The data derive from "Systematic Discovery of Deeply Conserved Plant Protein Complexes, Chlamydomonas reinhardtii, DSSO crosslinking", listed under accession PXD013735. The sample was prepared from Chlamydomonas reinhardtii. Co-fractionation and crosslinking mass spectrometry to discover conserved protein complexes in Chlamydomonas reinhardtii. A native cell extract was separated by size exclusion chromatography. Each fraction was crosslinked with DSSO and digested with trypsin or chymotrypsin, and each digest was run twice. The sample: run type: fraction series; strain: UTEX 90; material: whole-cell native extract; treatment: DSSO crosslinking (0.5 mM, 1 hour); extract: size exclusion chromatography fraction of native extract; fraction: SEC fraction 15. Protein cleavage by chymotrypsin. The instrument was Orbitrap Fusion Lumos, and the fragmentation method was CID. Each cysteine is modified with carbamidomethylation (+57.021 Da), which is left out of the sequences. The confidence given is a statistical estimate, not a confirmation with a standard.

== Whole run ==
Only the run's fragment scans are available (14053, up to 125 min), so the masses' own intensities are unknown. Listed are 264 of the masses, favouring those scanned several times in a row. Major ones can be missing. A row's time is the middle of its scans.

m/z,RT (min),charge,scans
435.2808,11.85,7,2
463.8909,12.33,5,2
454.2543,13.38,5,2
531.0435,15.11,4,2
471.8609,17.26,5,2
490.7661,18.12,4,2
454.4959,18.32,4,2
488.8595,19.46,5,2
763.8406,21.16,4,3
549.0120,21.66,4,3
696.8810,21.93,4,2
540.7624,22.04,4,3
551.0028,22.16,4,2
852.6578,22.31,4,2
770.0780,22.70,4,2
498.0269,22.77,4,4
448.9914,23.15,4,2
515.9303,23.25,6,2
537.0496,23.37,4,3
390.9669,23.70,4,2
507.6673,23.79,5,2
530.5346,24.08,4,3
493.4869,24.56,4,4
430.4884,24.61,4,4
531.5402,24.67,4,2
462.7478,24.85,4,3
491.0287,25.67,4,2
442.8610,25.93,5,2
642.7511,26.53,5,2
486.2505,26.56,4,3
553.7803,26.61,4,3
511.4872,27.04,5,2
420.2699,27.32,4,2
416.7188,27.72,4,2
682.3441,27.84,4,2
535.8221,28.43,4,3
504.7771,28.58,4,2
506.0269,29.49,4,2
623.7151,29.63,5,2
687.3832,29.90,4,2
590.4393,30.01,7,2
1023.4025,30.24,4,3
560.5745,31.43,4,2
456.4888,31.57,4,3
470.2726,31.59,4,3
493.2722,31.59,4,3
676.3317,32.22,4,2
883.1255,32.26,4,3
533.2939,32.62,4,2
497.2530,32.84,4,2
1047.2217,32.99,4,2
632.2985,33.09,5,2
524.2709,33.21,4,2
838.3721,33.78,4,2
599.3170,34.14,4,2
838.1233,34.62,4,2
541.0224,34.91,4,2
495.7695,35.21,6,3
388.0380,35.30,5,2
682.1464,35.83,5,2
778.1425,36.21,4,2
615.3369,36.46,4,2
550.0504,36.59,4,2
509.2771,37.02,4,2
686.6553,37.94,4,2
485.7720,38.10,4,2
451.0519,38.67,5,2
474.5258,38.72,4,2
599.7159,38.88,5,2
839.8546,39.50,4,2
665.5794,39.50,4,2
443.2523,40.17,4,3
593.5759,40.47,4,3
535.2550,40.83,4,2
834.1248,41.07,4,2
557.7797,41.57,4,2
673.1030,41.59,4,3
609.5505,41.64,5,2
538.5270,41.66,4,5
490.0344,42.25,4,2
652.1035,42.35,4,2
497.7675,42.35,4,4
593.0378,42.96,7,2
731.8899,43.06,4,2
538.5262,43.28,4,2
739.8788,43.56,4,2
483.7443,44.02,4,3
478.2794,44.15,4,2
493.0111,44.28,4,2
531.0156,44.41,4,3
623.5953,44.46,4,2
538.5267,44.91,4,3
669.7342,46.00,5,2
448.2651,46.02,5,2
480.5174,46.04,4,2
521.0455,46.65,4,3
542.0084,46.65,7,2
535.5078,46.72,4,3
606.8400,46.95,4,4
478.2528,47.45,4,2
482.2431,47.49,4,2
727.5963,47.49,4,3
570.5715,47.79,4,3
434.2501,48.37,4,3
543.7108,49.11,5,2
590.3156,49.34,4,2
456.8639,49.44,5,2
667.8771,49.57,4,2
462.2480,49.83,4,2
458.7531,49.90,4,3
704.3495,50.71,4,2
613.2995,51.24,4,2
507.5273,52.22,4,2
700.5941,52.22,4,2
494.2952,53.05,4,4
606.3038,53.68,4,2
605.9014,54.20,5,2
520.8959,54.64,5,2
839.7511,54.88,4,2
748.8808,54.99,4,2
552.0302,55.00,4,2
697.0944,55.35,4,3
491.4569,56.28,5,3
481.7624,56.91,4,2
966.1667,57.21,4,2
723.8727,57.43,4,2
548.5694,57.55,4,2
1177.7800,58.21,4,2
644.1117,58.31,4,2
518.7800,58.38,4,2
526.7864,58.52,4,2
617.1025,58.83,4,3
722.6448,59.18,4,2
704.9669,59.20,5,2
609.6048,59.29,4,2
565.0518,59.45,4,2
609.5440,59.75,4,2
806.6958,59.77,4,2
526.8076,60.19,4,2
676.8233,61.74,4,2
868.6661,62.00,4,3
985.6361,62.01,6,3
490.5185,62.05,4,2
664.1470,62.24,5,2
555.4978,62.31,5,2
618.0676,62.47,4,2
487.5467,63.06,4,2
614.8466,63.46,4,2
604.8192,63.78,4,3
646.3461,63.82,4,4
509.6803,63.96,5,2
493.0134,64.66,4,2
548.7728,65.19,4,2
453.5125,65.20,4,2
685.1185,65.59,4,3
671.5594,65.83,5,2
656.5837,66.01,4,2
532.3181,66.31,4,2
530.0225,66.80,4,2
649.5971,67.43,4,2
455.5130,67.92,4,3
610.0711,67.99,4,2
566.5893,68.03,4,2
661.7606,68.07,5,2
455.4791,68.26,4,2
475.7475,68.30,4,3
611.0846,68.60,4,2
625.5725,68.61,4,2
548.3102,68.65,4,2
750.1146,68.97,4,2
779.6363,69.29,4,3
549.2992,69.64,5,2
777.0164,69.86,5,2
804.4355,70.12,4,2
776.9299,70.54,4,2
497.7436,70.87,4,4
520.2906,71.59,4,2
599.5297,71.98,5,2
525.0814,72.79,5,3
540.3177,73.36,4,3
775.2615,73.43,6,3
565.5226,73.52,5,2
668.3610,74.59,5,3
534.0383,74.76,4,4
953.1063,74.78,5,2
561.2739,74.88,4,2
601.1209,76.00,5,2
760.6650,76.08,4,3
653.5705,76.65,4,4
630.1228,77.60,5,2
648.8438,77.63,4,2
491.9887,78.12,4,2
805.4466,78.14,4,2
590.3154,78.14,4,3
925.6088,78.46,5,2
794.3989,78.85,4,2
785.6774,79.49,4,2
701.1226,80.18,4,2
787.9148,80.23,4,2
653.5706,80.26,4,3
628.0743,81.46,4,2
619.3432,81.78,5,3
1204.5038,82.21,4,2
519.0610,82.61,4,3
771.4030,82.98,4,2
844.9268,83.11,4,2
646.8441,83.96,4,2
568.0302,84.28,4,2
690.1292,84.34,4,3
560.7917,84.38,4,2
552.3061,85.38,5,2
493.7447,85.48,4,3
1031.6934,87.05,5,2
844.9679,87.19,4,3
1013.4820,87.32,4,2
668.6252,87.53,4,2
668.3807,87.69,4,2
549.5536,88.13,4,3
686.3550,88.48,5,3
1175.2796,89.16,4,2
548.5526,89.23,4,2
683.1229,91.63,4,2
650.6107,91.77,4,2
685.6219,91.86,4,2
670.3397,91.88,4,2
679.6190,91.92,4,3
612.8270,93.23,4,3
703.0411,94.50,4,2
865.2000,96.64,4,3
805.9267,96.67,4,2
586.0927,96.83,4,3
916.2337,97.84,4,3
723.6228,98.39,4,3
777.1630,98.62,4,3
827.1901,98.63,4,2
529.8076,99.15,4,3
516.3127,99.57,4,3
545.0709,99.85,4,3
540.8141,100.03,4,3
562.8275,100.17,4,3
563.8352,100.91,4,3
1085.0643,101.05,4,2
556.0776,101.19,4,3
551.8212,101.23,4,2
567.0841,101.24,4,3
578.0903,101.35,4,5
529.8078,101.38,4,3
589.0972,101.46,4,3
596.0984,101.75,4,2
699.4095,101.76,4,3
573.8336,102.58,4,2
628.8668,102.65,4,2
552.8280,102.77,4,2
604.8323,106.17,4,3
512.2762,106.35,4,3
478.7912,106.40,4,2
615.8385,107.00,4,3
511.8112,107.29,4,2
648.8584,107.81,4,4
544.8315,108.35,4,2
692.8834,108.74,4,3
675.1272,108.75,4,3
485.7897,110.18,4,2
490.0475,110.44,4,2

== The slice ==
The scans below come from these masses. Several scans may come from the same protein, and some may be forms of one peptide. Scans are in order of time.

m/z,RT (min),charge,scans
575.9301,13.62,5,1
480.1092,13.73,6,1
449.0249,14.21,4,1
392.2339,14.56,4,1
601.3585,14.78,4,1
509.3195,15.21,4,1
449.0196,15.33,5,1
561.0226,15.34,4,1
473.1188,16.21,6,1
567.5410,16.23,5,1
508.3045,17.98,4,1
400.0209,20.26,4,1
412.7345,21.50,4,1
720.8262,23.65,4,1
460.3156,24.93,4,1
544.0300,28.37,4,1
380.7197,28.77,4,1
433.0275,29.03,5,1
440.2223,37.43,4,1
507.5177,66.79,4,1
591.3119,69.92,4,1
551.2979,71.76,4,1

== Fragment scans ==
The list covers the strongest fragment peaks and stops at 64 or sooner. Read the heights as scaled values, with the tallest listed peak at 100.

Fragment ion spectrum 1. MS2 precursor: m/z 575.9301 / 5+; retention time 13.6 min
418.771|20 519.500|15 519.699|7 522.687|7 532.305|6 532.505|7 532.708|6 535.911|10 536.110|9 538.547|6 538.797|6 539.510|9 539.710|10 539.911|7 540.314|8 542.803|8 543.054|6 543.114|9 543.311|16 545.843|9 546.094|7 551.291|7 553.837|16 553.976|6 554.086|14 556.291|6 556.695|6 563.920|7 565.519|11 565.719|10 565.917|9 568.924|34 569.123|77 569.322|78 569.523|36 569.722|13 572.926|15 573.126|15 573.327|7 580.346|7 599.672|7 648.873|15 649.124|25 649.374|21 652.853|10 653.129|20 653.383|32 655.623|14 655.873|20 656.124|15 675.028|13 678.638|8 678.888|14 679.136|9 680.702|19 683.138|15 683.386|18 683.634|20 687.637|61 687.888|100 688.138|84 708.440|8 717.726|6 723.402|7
Candidates, best first:
1. KQSQRTAVRNKIKEENEKKKGKTF (60%)
2. none of these (40%)
Ion assignments: 580.346 y(5) | 708.440 y(6) +K | 418.771 y(7)++ +K | 540.314 y(9)++ +NE | 649.374 b(11)++ | 599.672 b(15)+++ | 680.702 b(17)+++ +NE | 723.402 b(18)+++ +K

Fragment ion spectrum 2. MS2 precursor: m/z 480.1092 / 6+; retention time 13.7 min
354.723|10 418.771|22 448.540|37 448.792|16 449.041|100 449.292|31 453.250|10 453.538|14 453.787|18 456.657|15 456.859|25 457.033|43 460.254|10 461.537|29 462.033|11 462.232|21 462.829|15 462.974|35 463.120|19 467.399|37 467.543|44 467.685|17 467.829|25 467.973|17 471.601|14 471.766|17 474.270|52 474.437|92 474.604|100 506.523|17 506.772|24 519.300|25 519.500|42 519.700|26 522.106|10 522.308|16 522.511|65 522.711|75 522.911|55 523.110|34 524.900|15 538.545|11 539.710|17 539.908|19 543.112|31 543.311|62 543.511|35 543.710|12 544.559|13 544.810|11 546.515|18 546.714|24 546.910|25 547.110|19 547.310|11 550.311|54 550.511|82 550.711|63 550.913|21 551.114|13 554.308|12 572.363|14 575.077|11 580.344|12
Candidates, best first:
1. KQSQRTAVRNKIKEENEKKKGKTF (60%)
2. none of these (40%)
Ion assignments: 580.344 y(5) | 354.723 y(6)++ +K | 418.771 y(7)++ +K | 519.300 b(9)-H2O++

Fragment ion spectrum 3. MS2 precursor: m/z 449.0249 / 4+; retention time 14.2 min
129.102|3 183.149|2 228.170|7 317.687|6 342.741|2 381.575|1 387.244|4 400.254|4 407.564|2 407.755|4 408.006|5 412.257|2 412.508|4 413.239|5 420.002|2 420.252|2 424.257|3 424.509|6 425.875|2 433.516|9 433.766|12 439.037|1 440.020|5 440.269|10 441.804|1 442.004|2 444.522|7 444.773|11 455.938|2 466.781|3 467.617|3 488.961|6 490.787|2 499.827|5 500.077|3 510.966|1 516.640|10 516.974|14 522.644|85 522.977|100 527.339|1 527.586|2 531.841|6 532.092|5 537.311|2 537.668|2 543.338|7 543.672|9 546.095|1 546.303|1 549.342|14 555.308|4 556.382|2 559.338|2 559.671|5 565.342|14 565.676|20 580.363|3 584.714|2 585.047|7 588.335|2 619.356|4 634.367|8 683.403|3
Candidates, best first:
1. VKTVKKEKAFPSRKF (99%)
Ion assignments: 537.311 y(4) | 634.367 y(5) +P | 317.687 y(5)++ | 490.787 y(8)++ +KAF | 555.308 y(9)++ +E | 619.356 y(10)++ +K | 413.239 y(10)+++ | 683.403 y(11)++ +K | 455.938 y(11)+++ | 488.961 y(12)+++ +V | 522.644 y(13)+++ +T | 565.342 y(14)+++ +K | 424.257 y(14)++++ | 228.170 b(2) +VK | 556.382 b(5) +TVK | 342.741 b(6)++ +K | 580.363 b(10)++ | 387.244 b(10)+++ | 543.338 b(14)+++ | 546.303 y(9)-H2O++ | 444.522 prec-H2O++++ | 444.773 prec-NH3++++ | 522.977 y(13)+++ isotope | 543.672 b(14)+++ isotope | 565.676 y(14)+++ isotope

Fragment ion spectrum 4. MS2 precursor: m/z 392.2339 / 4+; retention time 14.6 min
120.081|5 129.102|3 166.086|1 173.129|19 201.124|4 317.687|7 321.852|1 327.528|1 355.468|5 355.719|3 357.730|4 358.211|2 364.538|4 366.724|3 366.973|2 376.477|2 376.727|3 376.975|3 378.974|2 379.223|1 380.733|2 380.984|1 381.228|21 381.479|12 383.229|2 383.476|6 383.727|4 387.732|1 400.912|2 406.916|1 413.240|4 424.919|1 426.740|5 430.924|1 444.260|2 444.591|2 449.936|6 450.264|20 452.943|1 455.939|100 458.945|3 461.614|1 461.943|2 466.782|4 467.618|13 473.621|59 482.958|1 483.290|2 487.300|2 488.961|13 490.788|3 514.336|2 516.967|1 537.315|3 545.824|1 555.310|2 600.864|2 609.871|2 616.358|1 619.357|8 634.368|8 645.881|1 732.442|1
Relative to scan 3, this peptide measures about 227.16 Da lighter. Shared peaks include that scan's y(5), y(5)++, y(8)++, y(9)++, y(10)++, y(10)+++, y(11)+++ and y(12)+++. Shifted by that mass, divided by the ion's charge: that scan's b(10)++ to 466.782 (b(8)++ here), b(14)+++ to 467.618 (b(12)+++ here).
Candidates, best first:
1. TVKKEKAFPSRKF (99%)
Ion assignments: 166.086 y(1) +F | 537.315 y(4) +SRK | 634.368 y(5) +P | 317.687 y(5)++ | 426.740 y(7)++ +AF | 490.788 y(8)++ +K | 327.528 y(8)+++ | 555.310 y(9)++ +E | 619.357 y(10)++ +K | 413.240 y(10)+++ | 455.939 y(11)+++ +K | 488.961 y(12)+++ +V | 366.973 y(12)++++ | 201.124 b(2) +TV | 357.730 b(6)++ | 466.782 b(8)++ +AF | 424.919 b(11)+++ +PSR | 467.618 b(12)+++ +K | 616.358 y(5)-H2O | 173.129 a(2) | 387.732 prec-H2O++++ | 444.260 int KAFP | 514.336 int KKEK | 120.081 imm. F

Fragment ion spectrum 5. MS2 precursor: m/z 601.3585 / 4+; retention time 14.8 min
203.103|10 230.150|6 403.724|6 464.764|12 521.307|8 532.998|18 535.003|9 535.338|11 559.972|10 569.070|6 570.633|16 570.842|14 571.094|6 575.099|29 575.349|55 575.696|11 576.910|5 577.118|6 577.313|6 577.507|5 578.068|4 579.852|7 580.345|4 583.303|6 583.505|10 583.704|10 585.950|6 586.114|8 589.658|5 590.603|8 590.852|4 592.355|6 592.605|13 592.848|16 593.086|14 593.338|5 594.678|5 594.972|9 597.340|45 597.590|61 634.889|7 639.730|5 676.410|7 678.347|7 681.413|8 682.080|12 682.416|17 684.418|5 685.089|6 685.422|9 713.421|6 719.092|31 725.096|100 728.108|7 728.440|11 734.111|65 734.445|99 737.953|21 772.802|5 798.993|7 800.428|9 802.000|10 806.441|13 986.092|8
Candidates, best first:
1. TKEQANKKLVKTVKKEKAFPS (99%)
Ion assignments: 203.103 y(2) +PS | 678.347 y(6) | 806.441 y(7) +K | 403.724 y(7)++ | 681.413 y(12)++ | 737.953 y(13)++ +L | 802.000 y(14)++ +K | 535.003 y(14)+++ | 682.080 y(18)+++ | 725.096 y(19)+++ +E | 230.150 b(2) +TK | 800.428 b(7) | 464.764 b(8)++ +K | 521.307 b(9)++ +L | 570.842 b(10)++ +V | 634.889 b(11)++ +K | 798.993 b(14)++ +TVK | 532.998 b(14)+++ | 575.696 b(15)+++ +K | 685.089 b(18)+++ +EKA | 734.111 b(19)+++ +F | 676.410 b(12)-H2O++ | 535.338 y(14)+++ isotope | 682.416 y(18)+++ isotope | 685.422 b(18)+++ isotope | 734.445 b(19)+++ isotope

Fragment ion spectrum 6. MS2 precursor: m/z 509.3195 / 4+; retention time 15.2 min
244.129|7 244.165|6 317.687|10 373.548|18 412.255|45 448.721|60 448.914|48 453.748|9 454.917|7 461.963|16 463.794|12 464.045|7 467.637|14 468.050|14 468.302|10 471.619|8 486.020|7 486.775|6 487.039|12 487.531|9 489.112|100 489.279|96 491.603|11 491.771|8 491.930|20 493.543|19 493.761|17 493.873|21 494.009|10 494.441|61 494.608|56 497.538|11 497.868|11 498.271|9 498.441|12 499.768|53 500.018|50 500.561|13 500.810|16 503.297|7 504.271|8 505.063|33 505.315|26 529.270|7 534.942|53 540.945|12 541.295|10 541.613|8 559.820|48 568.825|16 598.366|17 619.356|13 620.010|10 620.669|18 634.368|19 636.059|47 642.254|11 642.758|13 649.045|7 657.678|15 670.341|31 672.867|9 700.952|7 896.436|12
Candidates, best first:
1. KLVKTVKKEKAFPSRKF (30%)
2. none of these (70%)
Ion assignments: 634.368 y(5) | 317.687 y(5)++ | 619.356 y(10)++ | 598.366 y(15)+++ | 636.059 y(16)+++ +L | 700.952 b(12)++ | 467.637 b(12)+++ | 505.063 prec-NH3++++ | 505.315 prec-NH3++++ isotope

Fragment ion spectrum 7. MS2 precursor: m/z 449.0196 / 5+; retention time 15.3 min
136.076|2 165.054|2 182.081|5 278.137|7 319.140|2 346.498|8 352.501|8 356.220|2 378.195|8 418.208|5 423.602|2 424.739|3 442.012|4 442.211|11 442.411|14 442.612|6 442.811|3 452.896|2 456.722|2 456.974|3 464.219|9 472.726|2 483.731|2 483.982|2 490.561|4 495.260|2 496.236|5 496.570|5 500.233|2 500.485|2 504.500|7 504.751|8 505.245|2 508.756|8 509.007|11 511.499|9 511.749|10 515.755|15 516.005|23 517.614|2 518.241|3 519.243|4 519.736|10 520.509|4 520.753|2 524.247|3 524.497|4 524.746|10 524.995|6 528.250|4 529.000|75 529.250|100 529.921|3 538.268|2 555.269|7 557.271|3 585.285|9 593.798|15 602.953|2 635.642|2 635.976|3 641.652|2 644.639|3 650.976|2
Candidates, best first:
1. KPENCEKTAKQGDTVHVHY (99%)
Ion assignments: 182.081 y(1) +Y | 319.140 y(2) +H | 418.208 y(3) +V | 555.269 y(4) +H | 278.137 y(4)++ | 378.195 y(6)++ +TV | 464.219 y(8)++ +GD | 528.250 y(9)++ +Q | 352.501 y(9)+++ | 495.260 y(13)+++ | 538.268 y(14)+++ +E | 593.798 b(10)++ | 496.236 b(13)+++ +QGD | 529.921 b(14)+++ +T | 641.652 b(17)+++ +VHV | 519.243 y(9)-H2O++ | 519.736 y(9)-NH3++ | 585.285 b(10)-NH3++ | 136.076 imm. Y | 496.570 b(13)+++ isotope

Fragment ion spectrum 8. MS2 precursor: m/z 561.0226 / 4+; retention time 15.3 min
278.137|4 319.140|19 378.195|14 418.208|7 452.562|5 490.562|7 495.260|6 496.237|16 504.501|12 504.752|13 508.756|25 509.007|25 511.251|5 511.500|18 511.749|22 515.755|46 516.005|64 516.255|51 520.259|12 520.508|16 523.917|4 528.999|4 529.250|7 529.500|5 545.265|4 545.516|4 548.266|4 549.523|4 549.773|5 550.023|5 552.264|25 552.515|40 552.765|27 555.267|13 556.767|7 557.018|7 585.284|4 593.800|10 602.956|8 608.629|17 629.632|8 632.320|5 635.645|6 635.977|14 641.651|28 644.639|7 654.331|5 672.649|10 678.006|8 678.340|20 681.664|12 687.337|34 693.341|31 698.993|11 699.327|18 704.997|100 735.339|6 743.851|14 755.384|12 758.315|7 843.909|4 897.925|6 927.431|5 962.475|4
The same neutral mass as scan 7, in a different charge state and at about the same time. Recurring here: scan 7's b(13)+++, b(17)+++, y(2), y(3), y(4), y(4)++, y(6)++ and y(13)+++.
Candidates, best first:
1. KPENCEKTAKQGDTVHVHY (99%)
Ion assignments: 319.140 y(2) +HY | 418.208 y(3) +V | 555.267 y(4) +H | 278.137 y(4)++ | 654.331 y(5) +V | 755.384 y(6) +T | 378.195 y(6)++ | 927.431 y(8) +GD | 678.340 y(12)++ | 452.562 y(12)+++ | 495.260 y(13)+++ +K | 629.632 y(16)+++ +NCE | 672.649 y(17)+++ +E | 704.997 y(18)+++ +P | 528.999 y(18)++++ | 758.315 b(6) | 593.800 b(10)++ | 743.851 b(13)++ +QGD | 496.237 b(13)+++ | 843.909 b(15)++ +TV | 608.629 b(16)+++ +H | 641.651 b(17)+++ +V | 687.337 b(18)+++ +H | 585.284 b(10)-NH3++ | 735.339 b(13)-NH3++ | 556.767 prec-NH3++++ | 529.250 y(18)++++ isotope | 529.500 y(18)++++ 2nd isotope | 557.018 prec-NH3++++ isotope

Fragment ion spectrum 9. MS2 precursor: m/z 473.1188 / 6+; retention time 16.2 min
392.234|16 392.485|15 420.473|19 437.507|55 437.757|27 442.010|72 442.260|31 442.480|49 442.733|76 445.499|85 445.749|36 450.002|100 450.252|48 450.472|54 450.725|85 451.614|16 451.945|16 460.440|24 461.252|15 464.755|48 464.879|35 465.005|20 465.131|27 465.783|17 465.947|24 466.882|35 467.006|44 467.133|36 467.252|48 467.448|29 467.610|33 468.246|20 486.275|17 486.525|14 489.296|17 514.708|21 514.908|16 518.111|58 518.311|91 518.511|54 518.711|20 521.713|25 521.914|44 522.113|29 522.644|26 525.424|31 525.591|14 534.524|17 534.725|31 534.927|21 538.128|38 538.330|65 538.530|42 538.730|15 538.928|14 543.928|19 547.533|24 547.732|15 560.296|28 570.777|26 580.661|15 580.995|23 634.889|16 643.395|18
Candidates, best first:
1. TKEQANKKLVKTVKKEKAFPSRKF (60%)
2. none of these (40%)
Ion assignments: 522.644 y(13)+++ | 464.755 b(8)++ | 634.889 b(11)++ +LVK

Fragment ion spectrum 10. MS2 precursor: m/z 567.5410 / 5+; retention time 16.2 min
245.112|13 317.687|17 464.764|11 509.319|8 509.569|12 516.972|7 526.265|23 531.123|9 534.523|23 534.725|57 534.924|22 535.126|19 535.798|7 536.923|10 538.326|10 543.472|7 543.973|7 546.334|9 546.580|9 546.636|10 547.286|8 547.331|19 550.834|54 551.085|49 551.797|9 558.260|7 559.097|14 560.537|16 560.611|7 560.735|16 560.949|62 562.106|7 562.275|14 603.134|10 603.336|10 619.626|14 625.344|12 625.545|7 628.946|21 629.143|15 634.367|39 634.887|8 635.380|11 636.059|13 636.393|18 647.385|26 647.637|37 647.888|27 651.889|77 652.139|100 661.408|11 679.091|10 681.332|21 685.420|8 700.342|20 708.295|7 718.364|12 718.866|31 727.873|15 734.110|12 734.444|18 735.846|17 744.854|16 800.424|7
Compared with scan 5, this peptide measures about 431.26 Da heavier. Recurring here: scan 5's b(7), b(8)++, b(11)++ and b(19)+++. Shifted by that mass: scan 5's y(2) to 634.367 (y(5) here).
Candidates, best first:
1. TKEQANKKLVKTVKKEKAFPSRKF (90%)
Ion assignments: 634.367 y(5) | 317.687 y(5)++ | 636.059 y(16)+++ | 547.331 y(23)^5 | 800.424 b(7) | 464.764 b(8)++ +K | 634.887 b(11)++ +LVK | 661.408 b(17)+++ | 734.110 b(19)+++ +AF | 636.393 y(16)+++ isotope | 734.444 b(19)+++ isotope

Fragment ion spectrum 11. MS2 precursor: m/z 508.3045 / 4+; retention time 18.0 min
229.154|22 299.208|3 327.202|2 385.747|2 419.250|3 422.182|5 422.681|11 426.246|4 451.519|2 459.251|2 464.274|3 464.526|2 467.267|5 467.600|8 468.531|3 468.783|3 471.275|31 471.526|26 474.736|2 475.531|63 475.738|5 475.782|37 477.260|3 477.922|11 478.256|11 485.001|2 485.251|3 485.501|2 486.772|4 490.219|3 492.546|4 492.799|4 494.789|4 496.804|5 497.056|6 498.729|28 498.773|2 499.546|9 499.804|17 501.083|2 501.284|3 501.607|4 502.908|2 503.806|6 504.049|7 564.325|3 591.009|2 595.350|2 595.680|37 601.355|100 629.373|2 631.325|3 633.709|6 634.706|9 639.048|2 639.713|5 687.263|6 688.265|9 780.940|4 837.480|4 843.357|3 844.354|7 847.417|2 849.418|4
Candidates, best first: no peptide assigned

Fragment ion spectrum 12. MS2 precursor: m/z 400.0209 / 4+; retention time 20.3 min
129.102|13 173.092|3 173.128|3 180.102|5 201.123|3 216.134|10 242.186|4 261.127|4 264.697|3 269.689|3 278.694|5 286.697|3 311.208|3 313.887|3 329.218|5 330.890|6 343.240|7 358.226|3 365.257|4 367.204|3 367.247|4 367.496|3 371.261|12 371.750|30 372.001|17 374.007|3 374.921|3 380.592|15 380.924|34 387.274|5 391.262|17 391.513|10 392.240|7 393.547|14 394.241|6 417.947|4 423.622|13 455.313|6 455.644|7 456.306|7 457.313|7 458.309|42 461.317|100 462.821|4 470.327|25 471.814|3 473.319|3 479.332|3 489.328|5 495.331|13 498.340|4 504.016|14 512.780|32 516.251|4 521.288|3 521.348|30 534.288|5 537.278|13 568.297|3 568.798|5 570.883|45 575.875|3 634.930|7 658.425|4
Candidates, best first:
1. SKIKVVRKSIARVL (99%)
Ion assignments: 387.274 y(3) +RVL | 458.309 y(4) +A | 658.425 y(6) +SI | 471.814 y(8)++ +RK | 521.348 y(9)++ +V | 570.883 y(10)++ +V | 380.924 y(10)+++ | 634.930 y(11)++ +K | 423.622 y(11)+++ | 461.317 y(12)+++ +I | 504.016 y(13)+++ +K | 216.134 b(2) +SK | 329.218 b(3) +I | 457.313 b(4) +K | 278.694 b(5)++ +V | 470.327 b(8)++ +VRK | 313.887 b(8)+++ | 380.592 b(10)+++ +SI | 456.306 b(12)+++ +AR | 489.328 b(13)+++ +V | 311.208 b(3)-H2O | 269.689 b(5)-H2O++ | 173.128 int SI-CO | 201.123 int SI | 242.186 int KI

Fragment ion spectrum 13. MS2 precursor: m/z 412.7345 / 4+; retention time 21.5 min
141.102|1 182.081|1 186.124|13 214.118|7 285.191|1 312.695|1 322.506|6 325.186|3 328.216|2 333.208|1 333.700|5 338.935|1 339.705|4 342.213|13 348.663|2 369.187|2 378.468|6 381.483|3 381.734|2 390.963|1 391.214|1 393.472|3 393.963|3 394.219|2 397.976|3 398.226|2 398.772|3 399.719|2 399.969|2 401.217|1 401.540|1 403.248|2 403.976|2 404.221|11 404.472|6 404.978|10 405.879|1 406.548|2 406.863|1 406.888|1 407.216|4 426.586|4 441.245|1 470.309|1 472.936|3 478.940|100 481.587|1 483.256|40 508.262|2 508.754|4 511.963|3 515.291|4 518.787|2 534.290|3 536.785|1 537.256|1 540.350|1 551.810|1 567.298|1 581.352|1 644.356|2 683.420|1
Candidates, best first:
1. NVLRVTPSGSSAKKGF (90%)
Ion assignments: 391.214 y(8)++ | 483.256 y(10)++ +PS | 322.506 y(10)+++ | 441.245 y(13)+++ +RVT | 478.940 y(14)+++ +L | 511.963 y(15)+++ +V | 214.118 b(2) +NV | 683.420 b(6) | 342.213 b(6)++ | 333.208 b(6)-H2O++ | 333.700 b(6)-NH3++ | 381.734 b(7)-H2O++ | 186.124 a(2) | 470.309 int LRVT

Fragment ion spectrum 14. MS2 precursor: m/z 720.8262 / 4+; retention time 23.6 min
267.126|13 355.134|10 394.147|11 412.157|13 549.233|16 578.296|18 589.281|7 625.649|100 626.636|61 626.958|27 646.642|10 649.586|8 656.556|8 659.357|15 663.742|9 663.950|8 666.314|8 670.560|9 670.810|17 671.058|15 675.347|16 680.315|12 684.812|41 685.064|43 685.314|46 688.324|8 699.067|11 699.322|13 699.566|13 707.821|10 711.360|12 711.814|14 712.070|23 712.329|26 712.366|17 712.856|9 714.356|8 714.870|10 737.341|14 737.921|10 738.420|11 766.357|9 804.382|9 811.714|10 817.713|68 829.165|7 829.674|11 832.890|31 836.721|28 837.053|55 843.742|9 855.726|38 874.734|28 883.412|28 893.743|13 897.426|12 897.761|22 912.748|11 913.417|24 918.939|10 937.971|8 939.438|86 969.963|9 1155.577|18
Candidates, best first:
1. SGGGGGGPGSGSGATATGGSDDAAEAERRRQF (90%)
Ion assignments: 804.382 y(14)++ | 832.890 y(15)++ +G | 883.412 y(16)++ +T | 589.281 y(16)+++ | 918.939 y(17)++ +A | 646.642 y(18)+++ +T | 737.341 y(22)+++ | 766.357 y(23)+++ +S | 817.713 y(25)+++ +PG | 836.721 y(26)+++ +G | 855.726 y(27)+++ +G | 874.734 y(28)+++ +G | 893.743 y(29)+++ +G | 670.560 y(29)++++ | 912.748 y(30)+++ +G | 684.812 y(30)++++ | 699.067 y(31)++++ +G | 355.134 b(6)-H2O | 412.157 b(7)-H2O | 670.810 y(29)++++ isotope | 671.058 y(29)++++ 2nd isotope | 685.064 y(30)++++ isotope | 685.314 y(30)++++ 2nd isotope | 699.322 y(31)++++ isotope | 837.053 y(26)+++ isotope

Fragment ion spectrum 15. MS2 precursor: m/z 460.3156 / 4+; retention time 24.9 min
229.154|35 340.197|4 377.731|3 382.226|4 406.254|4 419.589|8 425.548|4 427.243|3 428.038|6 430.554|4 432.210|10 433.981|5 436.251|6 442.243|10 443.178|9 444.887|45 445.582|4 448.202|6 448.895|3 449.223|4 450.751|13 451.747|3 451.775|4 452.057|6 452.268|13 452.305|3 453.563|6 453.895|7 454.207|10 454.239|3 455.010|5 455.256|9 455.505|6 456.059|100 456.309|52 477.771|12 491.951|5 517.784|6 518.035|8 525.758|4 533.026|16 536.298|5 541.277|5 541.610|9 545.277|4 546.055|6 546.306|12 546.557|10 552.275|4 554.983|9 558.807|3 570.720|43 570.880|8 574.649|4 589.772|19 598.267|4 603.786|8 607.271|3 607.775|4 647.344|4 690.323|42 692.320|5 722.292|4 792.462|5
Candidates, best first: unidentified

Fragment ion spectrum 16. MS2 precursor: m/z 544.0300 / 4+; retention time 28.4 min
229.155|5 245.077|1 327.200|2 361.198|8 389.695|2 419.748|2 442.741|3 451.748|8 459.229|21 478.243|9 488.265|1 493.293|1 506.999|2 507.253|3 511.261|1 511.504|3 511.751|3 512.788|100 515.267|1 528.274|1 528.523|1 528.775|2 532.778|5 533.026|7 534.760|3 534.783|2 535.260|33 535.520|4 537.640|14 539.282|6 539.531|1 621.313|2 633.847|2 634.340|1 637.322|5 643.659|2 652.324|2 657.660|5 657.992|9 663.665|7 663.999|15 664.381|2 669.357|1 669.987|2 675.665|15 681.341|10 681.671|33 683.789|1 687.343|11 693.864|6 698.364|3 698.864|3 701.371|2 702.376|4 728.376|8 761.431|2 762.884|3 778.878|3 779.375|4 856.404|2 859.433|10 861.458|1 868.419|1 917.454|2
Candidates, best first:
1. IAQHQAEEGEHINVKTAANL (90%)
Ion assignments: 633.847 y(12)++ | 698.364 y(13)++ +E | 762.884 y(14)++ +E | 663.665 y(18)+++ | 687.343 y(19)+++ +A | 389.695 b(7)++ | 778.878 b(14)++ | 681.341 b(19)+++ | 539.531 prec-H2O++++ | 663.999 y(18)+++ isotope | 698.864 y(13)++ isotope | 779.375 b(14)++ isotope

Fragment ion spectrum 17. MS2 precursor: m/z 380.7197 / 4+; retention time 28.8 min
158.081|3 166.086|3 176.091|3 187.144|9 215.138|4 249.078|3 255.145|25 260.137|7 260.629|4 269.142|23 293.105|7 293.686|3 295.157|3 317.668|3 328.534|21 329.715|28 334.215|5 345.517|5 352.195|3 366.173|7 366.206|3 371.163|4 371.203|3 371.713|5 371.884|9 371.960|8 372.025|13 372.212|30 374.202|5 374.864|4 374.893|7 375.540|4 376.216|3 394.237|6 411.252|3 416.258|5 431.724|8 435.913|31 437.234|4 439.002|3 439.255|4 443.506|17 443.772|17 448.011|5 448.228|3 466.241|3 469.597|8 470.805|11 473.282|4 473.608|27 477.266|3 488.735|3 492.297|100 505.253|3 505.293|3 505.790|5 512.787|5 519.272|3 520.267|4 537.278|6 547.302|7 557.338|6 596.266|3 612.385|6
Candidates, best first:
1. TIHNAPVELREKL (99%)
Ion assignments: 329.715 y(5)++ | 394.237 y(6)++ +E | 443.772 y(7)++ +V | 492.297 y(8)++ +P | 328.534 y(8)+++ | 435.913 y(11)+++ +HNA | 473.608 y(12)+++ +I | 215.138 b(2) +TI | 352.195 b(3) +H | 466.241 b(4) +N | 537.278 b(5) +A | 269.142 b(5)++ | 317.668 b(6)++ +P | 431.724 b(8)++ +VE | 372.212 y(3)-NH3 | 448.228 b(4)-H2O | 260.137 b(5)-H2O++ | 260.629 b(5)-NH3++ | 187.144 a(2) | 376.216 prec-H2O++++ | 439.255 int PVEL

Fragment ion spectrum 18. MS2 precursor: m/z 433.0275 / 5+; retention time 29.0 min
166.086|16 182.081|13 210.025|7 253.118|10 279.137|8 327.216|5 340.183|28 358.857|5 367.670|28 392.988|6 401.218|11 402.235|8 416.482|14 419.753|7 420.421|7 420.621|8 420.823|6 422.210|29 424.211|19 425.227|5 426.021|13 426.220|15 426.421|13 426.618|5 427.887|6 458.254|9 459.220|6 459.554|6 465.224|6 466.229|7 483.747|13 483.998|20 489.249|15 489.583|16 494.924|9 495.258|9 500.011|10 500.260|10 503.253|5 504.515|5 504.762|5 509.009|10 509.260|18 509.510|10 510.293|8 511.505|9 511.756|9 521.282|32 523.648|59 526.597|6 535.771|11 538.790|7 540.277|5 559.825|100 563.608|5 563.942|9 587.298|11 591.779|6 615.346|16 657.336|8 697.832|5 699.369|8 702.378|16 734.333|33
Candidates, best first:
1. KTPKEAIEGHYIDKKCPF (90%)
Ion assignments: 166.086 y(1) +F | 340.183 y(5)++ | 535.771 y(8)++ +YID | 422.210 y(10)+++ +GH | 465.224 y(11)+++ +E | 526.597 y(13)+++ +AI | 494.924 b(13)+++ | 495.258 b(13)+++ isotope

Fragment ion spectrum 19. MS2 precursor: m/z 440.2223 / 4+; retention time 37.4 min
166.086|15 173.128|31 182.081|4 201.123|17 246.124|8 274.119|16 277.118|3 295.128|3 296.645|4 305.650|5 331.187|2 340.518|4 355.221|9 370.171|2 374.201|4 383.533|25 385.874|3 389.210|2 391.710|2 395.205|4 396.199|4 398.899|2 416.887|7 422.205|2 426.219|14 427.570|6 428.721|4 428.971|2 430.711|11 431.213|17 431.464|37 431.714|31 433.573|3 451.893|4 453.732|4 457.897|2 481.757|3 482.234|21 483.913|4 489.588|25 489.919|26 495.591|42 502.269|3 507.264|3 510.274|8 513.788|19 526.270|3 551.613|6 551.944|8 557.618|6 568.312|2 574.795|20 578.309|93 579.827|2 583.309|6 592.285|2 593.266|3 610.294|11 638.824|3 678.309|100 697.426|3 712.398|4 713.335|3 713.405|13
Candidates, best first:
1. SWLPRHELEQSRGY (99%)
Ion assignments: 182.081 y(1) +Y | 395.205 y(3) +RG | 482.234 y(4) +S | 610.294 y(5) +Q | 305.650 y(5)++ | 370.171 y(6)++ +E | 457.897 y(11)+++ | 495.591 y(12)+++ +L | 557.618 y(13)+++ +W | 274.119 b(2) +SW | 389.210 b(6)++ | 453.732 b(7)++ +E | 510.274 b(8)++ +L | 340.518 b(8)+++ | 574.795 b(9)++ +E | 383.533 b(9)+++ | 638.824 b(10)++ +Q | 426.219 b(10)+++ | 507.264 b(12)+++ +SR | 526.270 b(13)+++ +G | 592.285 y(5)-H2O | 593.266 y(5)-NH3 | 296.645 y(5)-H2O++ | 246.124 a(2)

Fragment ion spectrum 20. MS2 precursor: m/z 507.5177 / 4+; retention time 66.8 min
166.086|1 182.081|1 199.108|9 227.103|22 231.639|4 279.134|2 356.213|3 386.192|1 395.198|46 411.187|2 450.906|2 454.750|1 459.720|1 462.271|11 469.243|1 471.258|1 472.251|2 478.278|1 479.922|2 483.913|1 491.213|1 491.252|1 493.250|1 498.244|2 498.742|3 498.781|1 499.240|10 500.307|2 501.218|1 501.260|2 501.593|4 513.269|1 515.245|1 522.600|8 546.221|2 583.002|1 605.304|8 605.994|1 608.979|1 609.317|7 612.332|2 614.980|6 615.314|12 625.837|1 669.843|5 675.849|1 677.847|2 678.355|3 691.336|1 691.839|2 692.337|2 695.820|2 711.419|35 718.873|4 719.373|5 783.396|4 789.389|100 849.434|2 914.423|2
Candidates, best first:
1. AIAGLHDPRVGYWEPAKF (90%)
Ion assignments: 166.086 y(1) +F | 462.271 y(4) +PAK | 231.639 y(4)++ | 499.240 y(8)++ | 614.980 y(16)+++ | 678.355 b(7) | 625.837 b(12)++ | 718.873 b(13)++ +W | 783.396 b(14)++ +E | 522.600 b(14)+++ | 615.314 y(16)+++ isotope | 719.373 b(13)++ isotope

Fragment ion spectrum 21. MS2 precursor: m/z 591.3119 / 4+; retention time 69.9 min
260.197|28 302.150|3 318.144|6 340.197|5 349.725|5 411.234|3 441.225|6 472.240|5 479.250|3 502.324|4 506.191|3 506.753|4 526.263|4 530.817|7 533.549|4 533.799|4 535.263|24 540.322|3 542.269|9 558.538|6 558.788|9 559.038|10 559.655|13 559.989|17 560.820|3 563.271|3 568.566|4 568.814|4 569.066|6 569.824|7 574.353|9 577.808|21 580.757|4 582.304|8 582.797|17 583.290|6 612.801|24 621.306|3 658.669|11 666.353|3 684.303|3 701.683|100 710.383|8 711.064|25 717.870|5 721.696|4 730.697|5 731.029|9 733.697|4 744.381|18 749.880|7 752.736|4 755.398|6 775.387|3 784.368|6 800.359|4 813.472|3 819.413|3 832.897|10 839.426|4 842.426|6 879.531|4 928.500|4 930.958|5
Candidates, best first:
1. REERINPDDVPLDDPVLEKL (99%)
Ion assignments: 260.197 y(2) +KL | 502.324 y(4) +LE | 349.725 y(6)++ +PV | 813.472 y(7) +D | 928.500 y(8) +D | 569.824 y(10)++ +PL | 563.271 b(9)++ | 612.801 b(10)++ +V | 441.225 b(11)+++ +P | 717.870 b(12)++ +L | 775.387 b(13)++ +D | 832.897 b(14)++ +D | 930.958 b(16)++ +PV | 658.669 b(17)+++ +L | 701.683 b(18)+++ +E | 744.381 b(19)+++ +K | 560.820 y(10)-H2O++

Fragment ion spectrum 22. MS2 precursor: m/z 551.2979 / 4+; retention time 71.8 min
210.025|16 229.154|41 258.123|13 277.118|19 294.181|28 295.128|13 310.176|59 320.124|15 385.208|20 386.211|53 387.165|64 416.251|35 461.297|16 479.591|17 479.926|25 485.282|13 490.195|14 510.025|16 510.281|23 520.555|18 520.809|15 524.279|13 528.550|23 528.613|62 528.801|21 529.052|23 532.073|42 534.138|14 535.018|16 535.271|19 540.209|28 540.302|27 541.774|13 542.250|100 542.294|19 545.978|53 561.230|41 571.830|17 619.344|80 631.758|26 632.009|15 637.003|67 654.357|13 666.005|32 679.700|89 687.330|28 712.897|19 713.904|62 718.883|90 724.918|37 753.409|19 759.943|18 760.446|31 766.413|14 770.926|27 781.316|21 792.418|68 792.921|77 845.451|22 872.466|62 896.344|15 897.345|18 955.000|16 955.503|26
Candidates, best first:
1. NRSLPRAQALAEEFPEVKF (90%)
Ion assignments: 294.181 y(2) +KF | 619.344 y(5) +PEV | 310.176 y(5)++ | 766.413 y(6) +F | 654.357 b(12)++ | 718.883 b(13)++ +E | 479.591 b(13)+++ | 792.418 b(14)++ +F | 528.613 b(14)+++ | 955.000 b(17)++ +PEV | 637.003 b(17)+++ | 679.700 b(18)+++ +K | 385.208 int ALAE | 479.926 b(13)+++ isotope | 792.921 b(14)++ isotope | 955.503 b(17)++ isotope

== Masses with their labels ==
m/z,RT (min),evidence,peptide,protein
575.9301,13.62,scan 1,KQSQRTAVRNKIKEENEKKKGKTF (uncertain),"Uncharacterized protein (A8HNX3), if the peptide is right"
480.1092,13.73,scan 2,KQSQRTAVRNKIKEENEKKKGKTF (uncertain),"Uncharacterized protein (A8HNX3), if the peptide is right"
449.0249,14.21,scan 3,VKTVKKEKAFPSRKF,Uncharacterized protein (A8HNX3)
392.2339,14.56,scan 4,TVKKEKAFPSRKF,Uncharacterized protein (A8HNX3)
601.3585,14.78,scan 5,TKEQANKKLVKTVKKEKAFPS,Uncharacterized protein (A8HNX3)
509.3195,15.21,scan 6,KLVKTVKKEKAFPSRKF (only a guess),"Uncharacterized protein (A8HNX3), if the peptide is right"
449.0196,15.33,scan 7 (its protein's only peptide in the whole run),KPENCEKTAKQGDTVHVHY,peptidylprolyl isomerase (A8J746) (rests on one peptide)
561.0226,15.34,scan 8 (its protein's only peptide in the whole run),KPENCEKTAKQGDTVHVHY,peptidylprolyl isomerase (A8J746) (rests on one peptide)
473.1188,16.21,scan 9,TKEQANKKLVKTVKKEKAFPSRKF (uncertain),"Uncharacterized protein (A8HNX3), if the peptide is right"
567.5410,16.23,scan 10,TKEQANKKLVKTVKKEKAFPSRKF,Uncharacterized protein (A8HNX3)
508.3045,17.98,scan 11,not assigned,-
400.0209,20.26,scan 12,SKIKVVRKSIARVL,Uncharacterized protein (A8HNX3)
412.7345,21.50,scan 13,NVLRVTPSGSSAKKGF,Small ribosomal subunit protein uS17 N-terminal domain-containing protein (A8JHC3)
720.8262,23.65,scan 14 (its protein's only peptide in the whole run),SGGGGGGPGSGSGATATGGSDDAAEAERRRQF,Importin N-terminal domain-containing protein (A0A2K3E212) (rests on one peptide)
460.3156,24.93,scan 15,not assigned,-
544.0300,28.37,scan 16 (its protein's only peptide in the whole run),IAQHQAEEGEHINVKTAANL,Proteasome subunit beta (A0A2K3DPH8) (rests on one peptide)
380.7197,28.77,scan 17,TIHNAPVELREKL,HemA
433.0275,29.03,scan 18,KTPKEAIEGHYIDKKCPF,Small ribosomal subunit protein uS17 N-terminal domain-containing protein (A8JHC3)
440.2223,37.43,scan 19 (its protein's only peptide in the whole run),SWLPRHELEQSRGY,Uncharacterized protein (A8IUY6) (rests on one peptide)
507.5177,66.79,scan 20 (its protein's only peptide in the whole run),AIAGLHDPRVGYWEPAKF,Prolyl endopeptidase (A0A2K3CNQ9) (rests on one peptide)
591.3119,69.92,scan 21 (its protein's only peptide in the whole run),REERINPDDVPLDDPVLEKL,Uncharacterized protein (A0A2K3DRI2) (rests on one peptide)
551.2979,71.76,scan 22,NRSLPRAQALAEEFPEVKF,HemA

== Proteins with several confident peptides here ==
- Scans 3, 4, 5, 10 and 12: 5 peptides of Uncharacterized protein (CHLRE_14g617900v5, A8HNX3). These scans cover residues 45-58 and 103-126 of its 130 residues. Scans 1, 2, 6 and 9 may belong here too.
- Scans 13 and 18: 2 peptides of Small ribosomal subunit protein uS17 N-terminal domain-containing protein (CHLRE_12g514500v5, A8JHC3). These scans cover residues 43-60 and 138-153 of its 156 residues.
- Scans 17 and 22: 2 peptides of Glutamyl-tRNA reductase (HemA, Q9FPR7). These scans cover residues 88-100 and 294-312 of its 522 residues.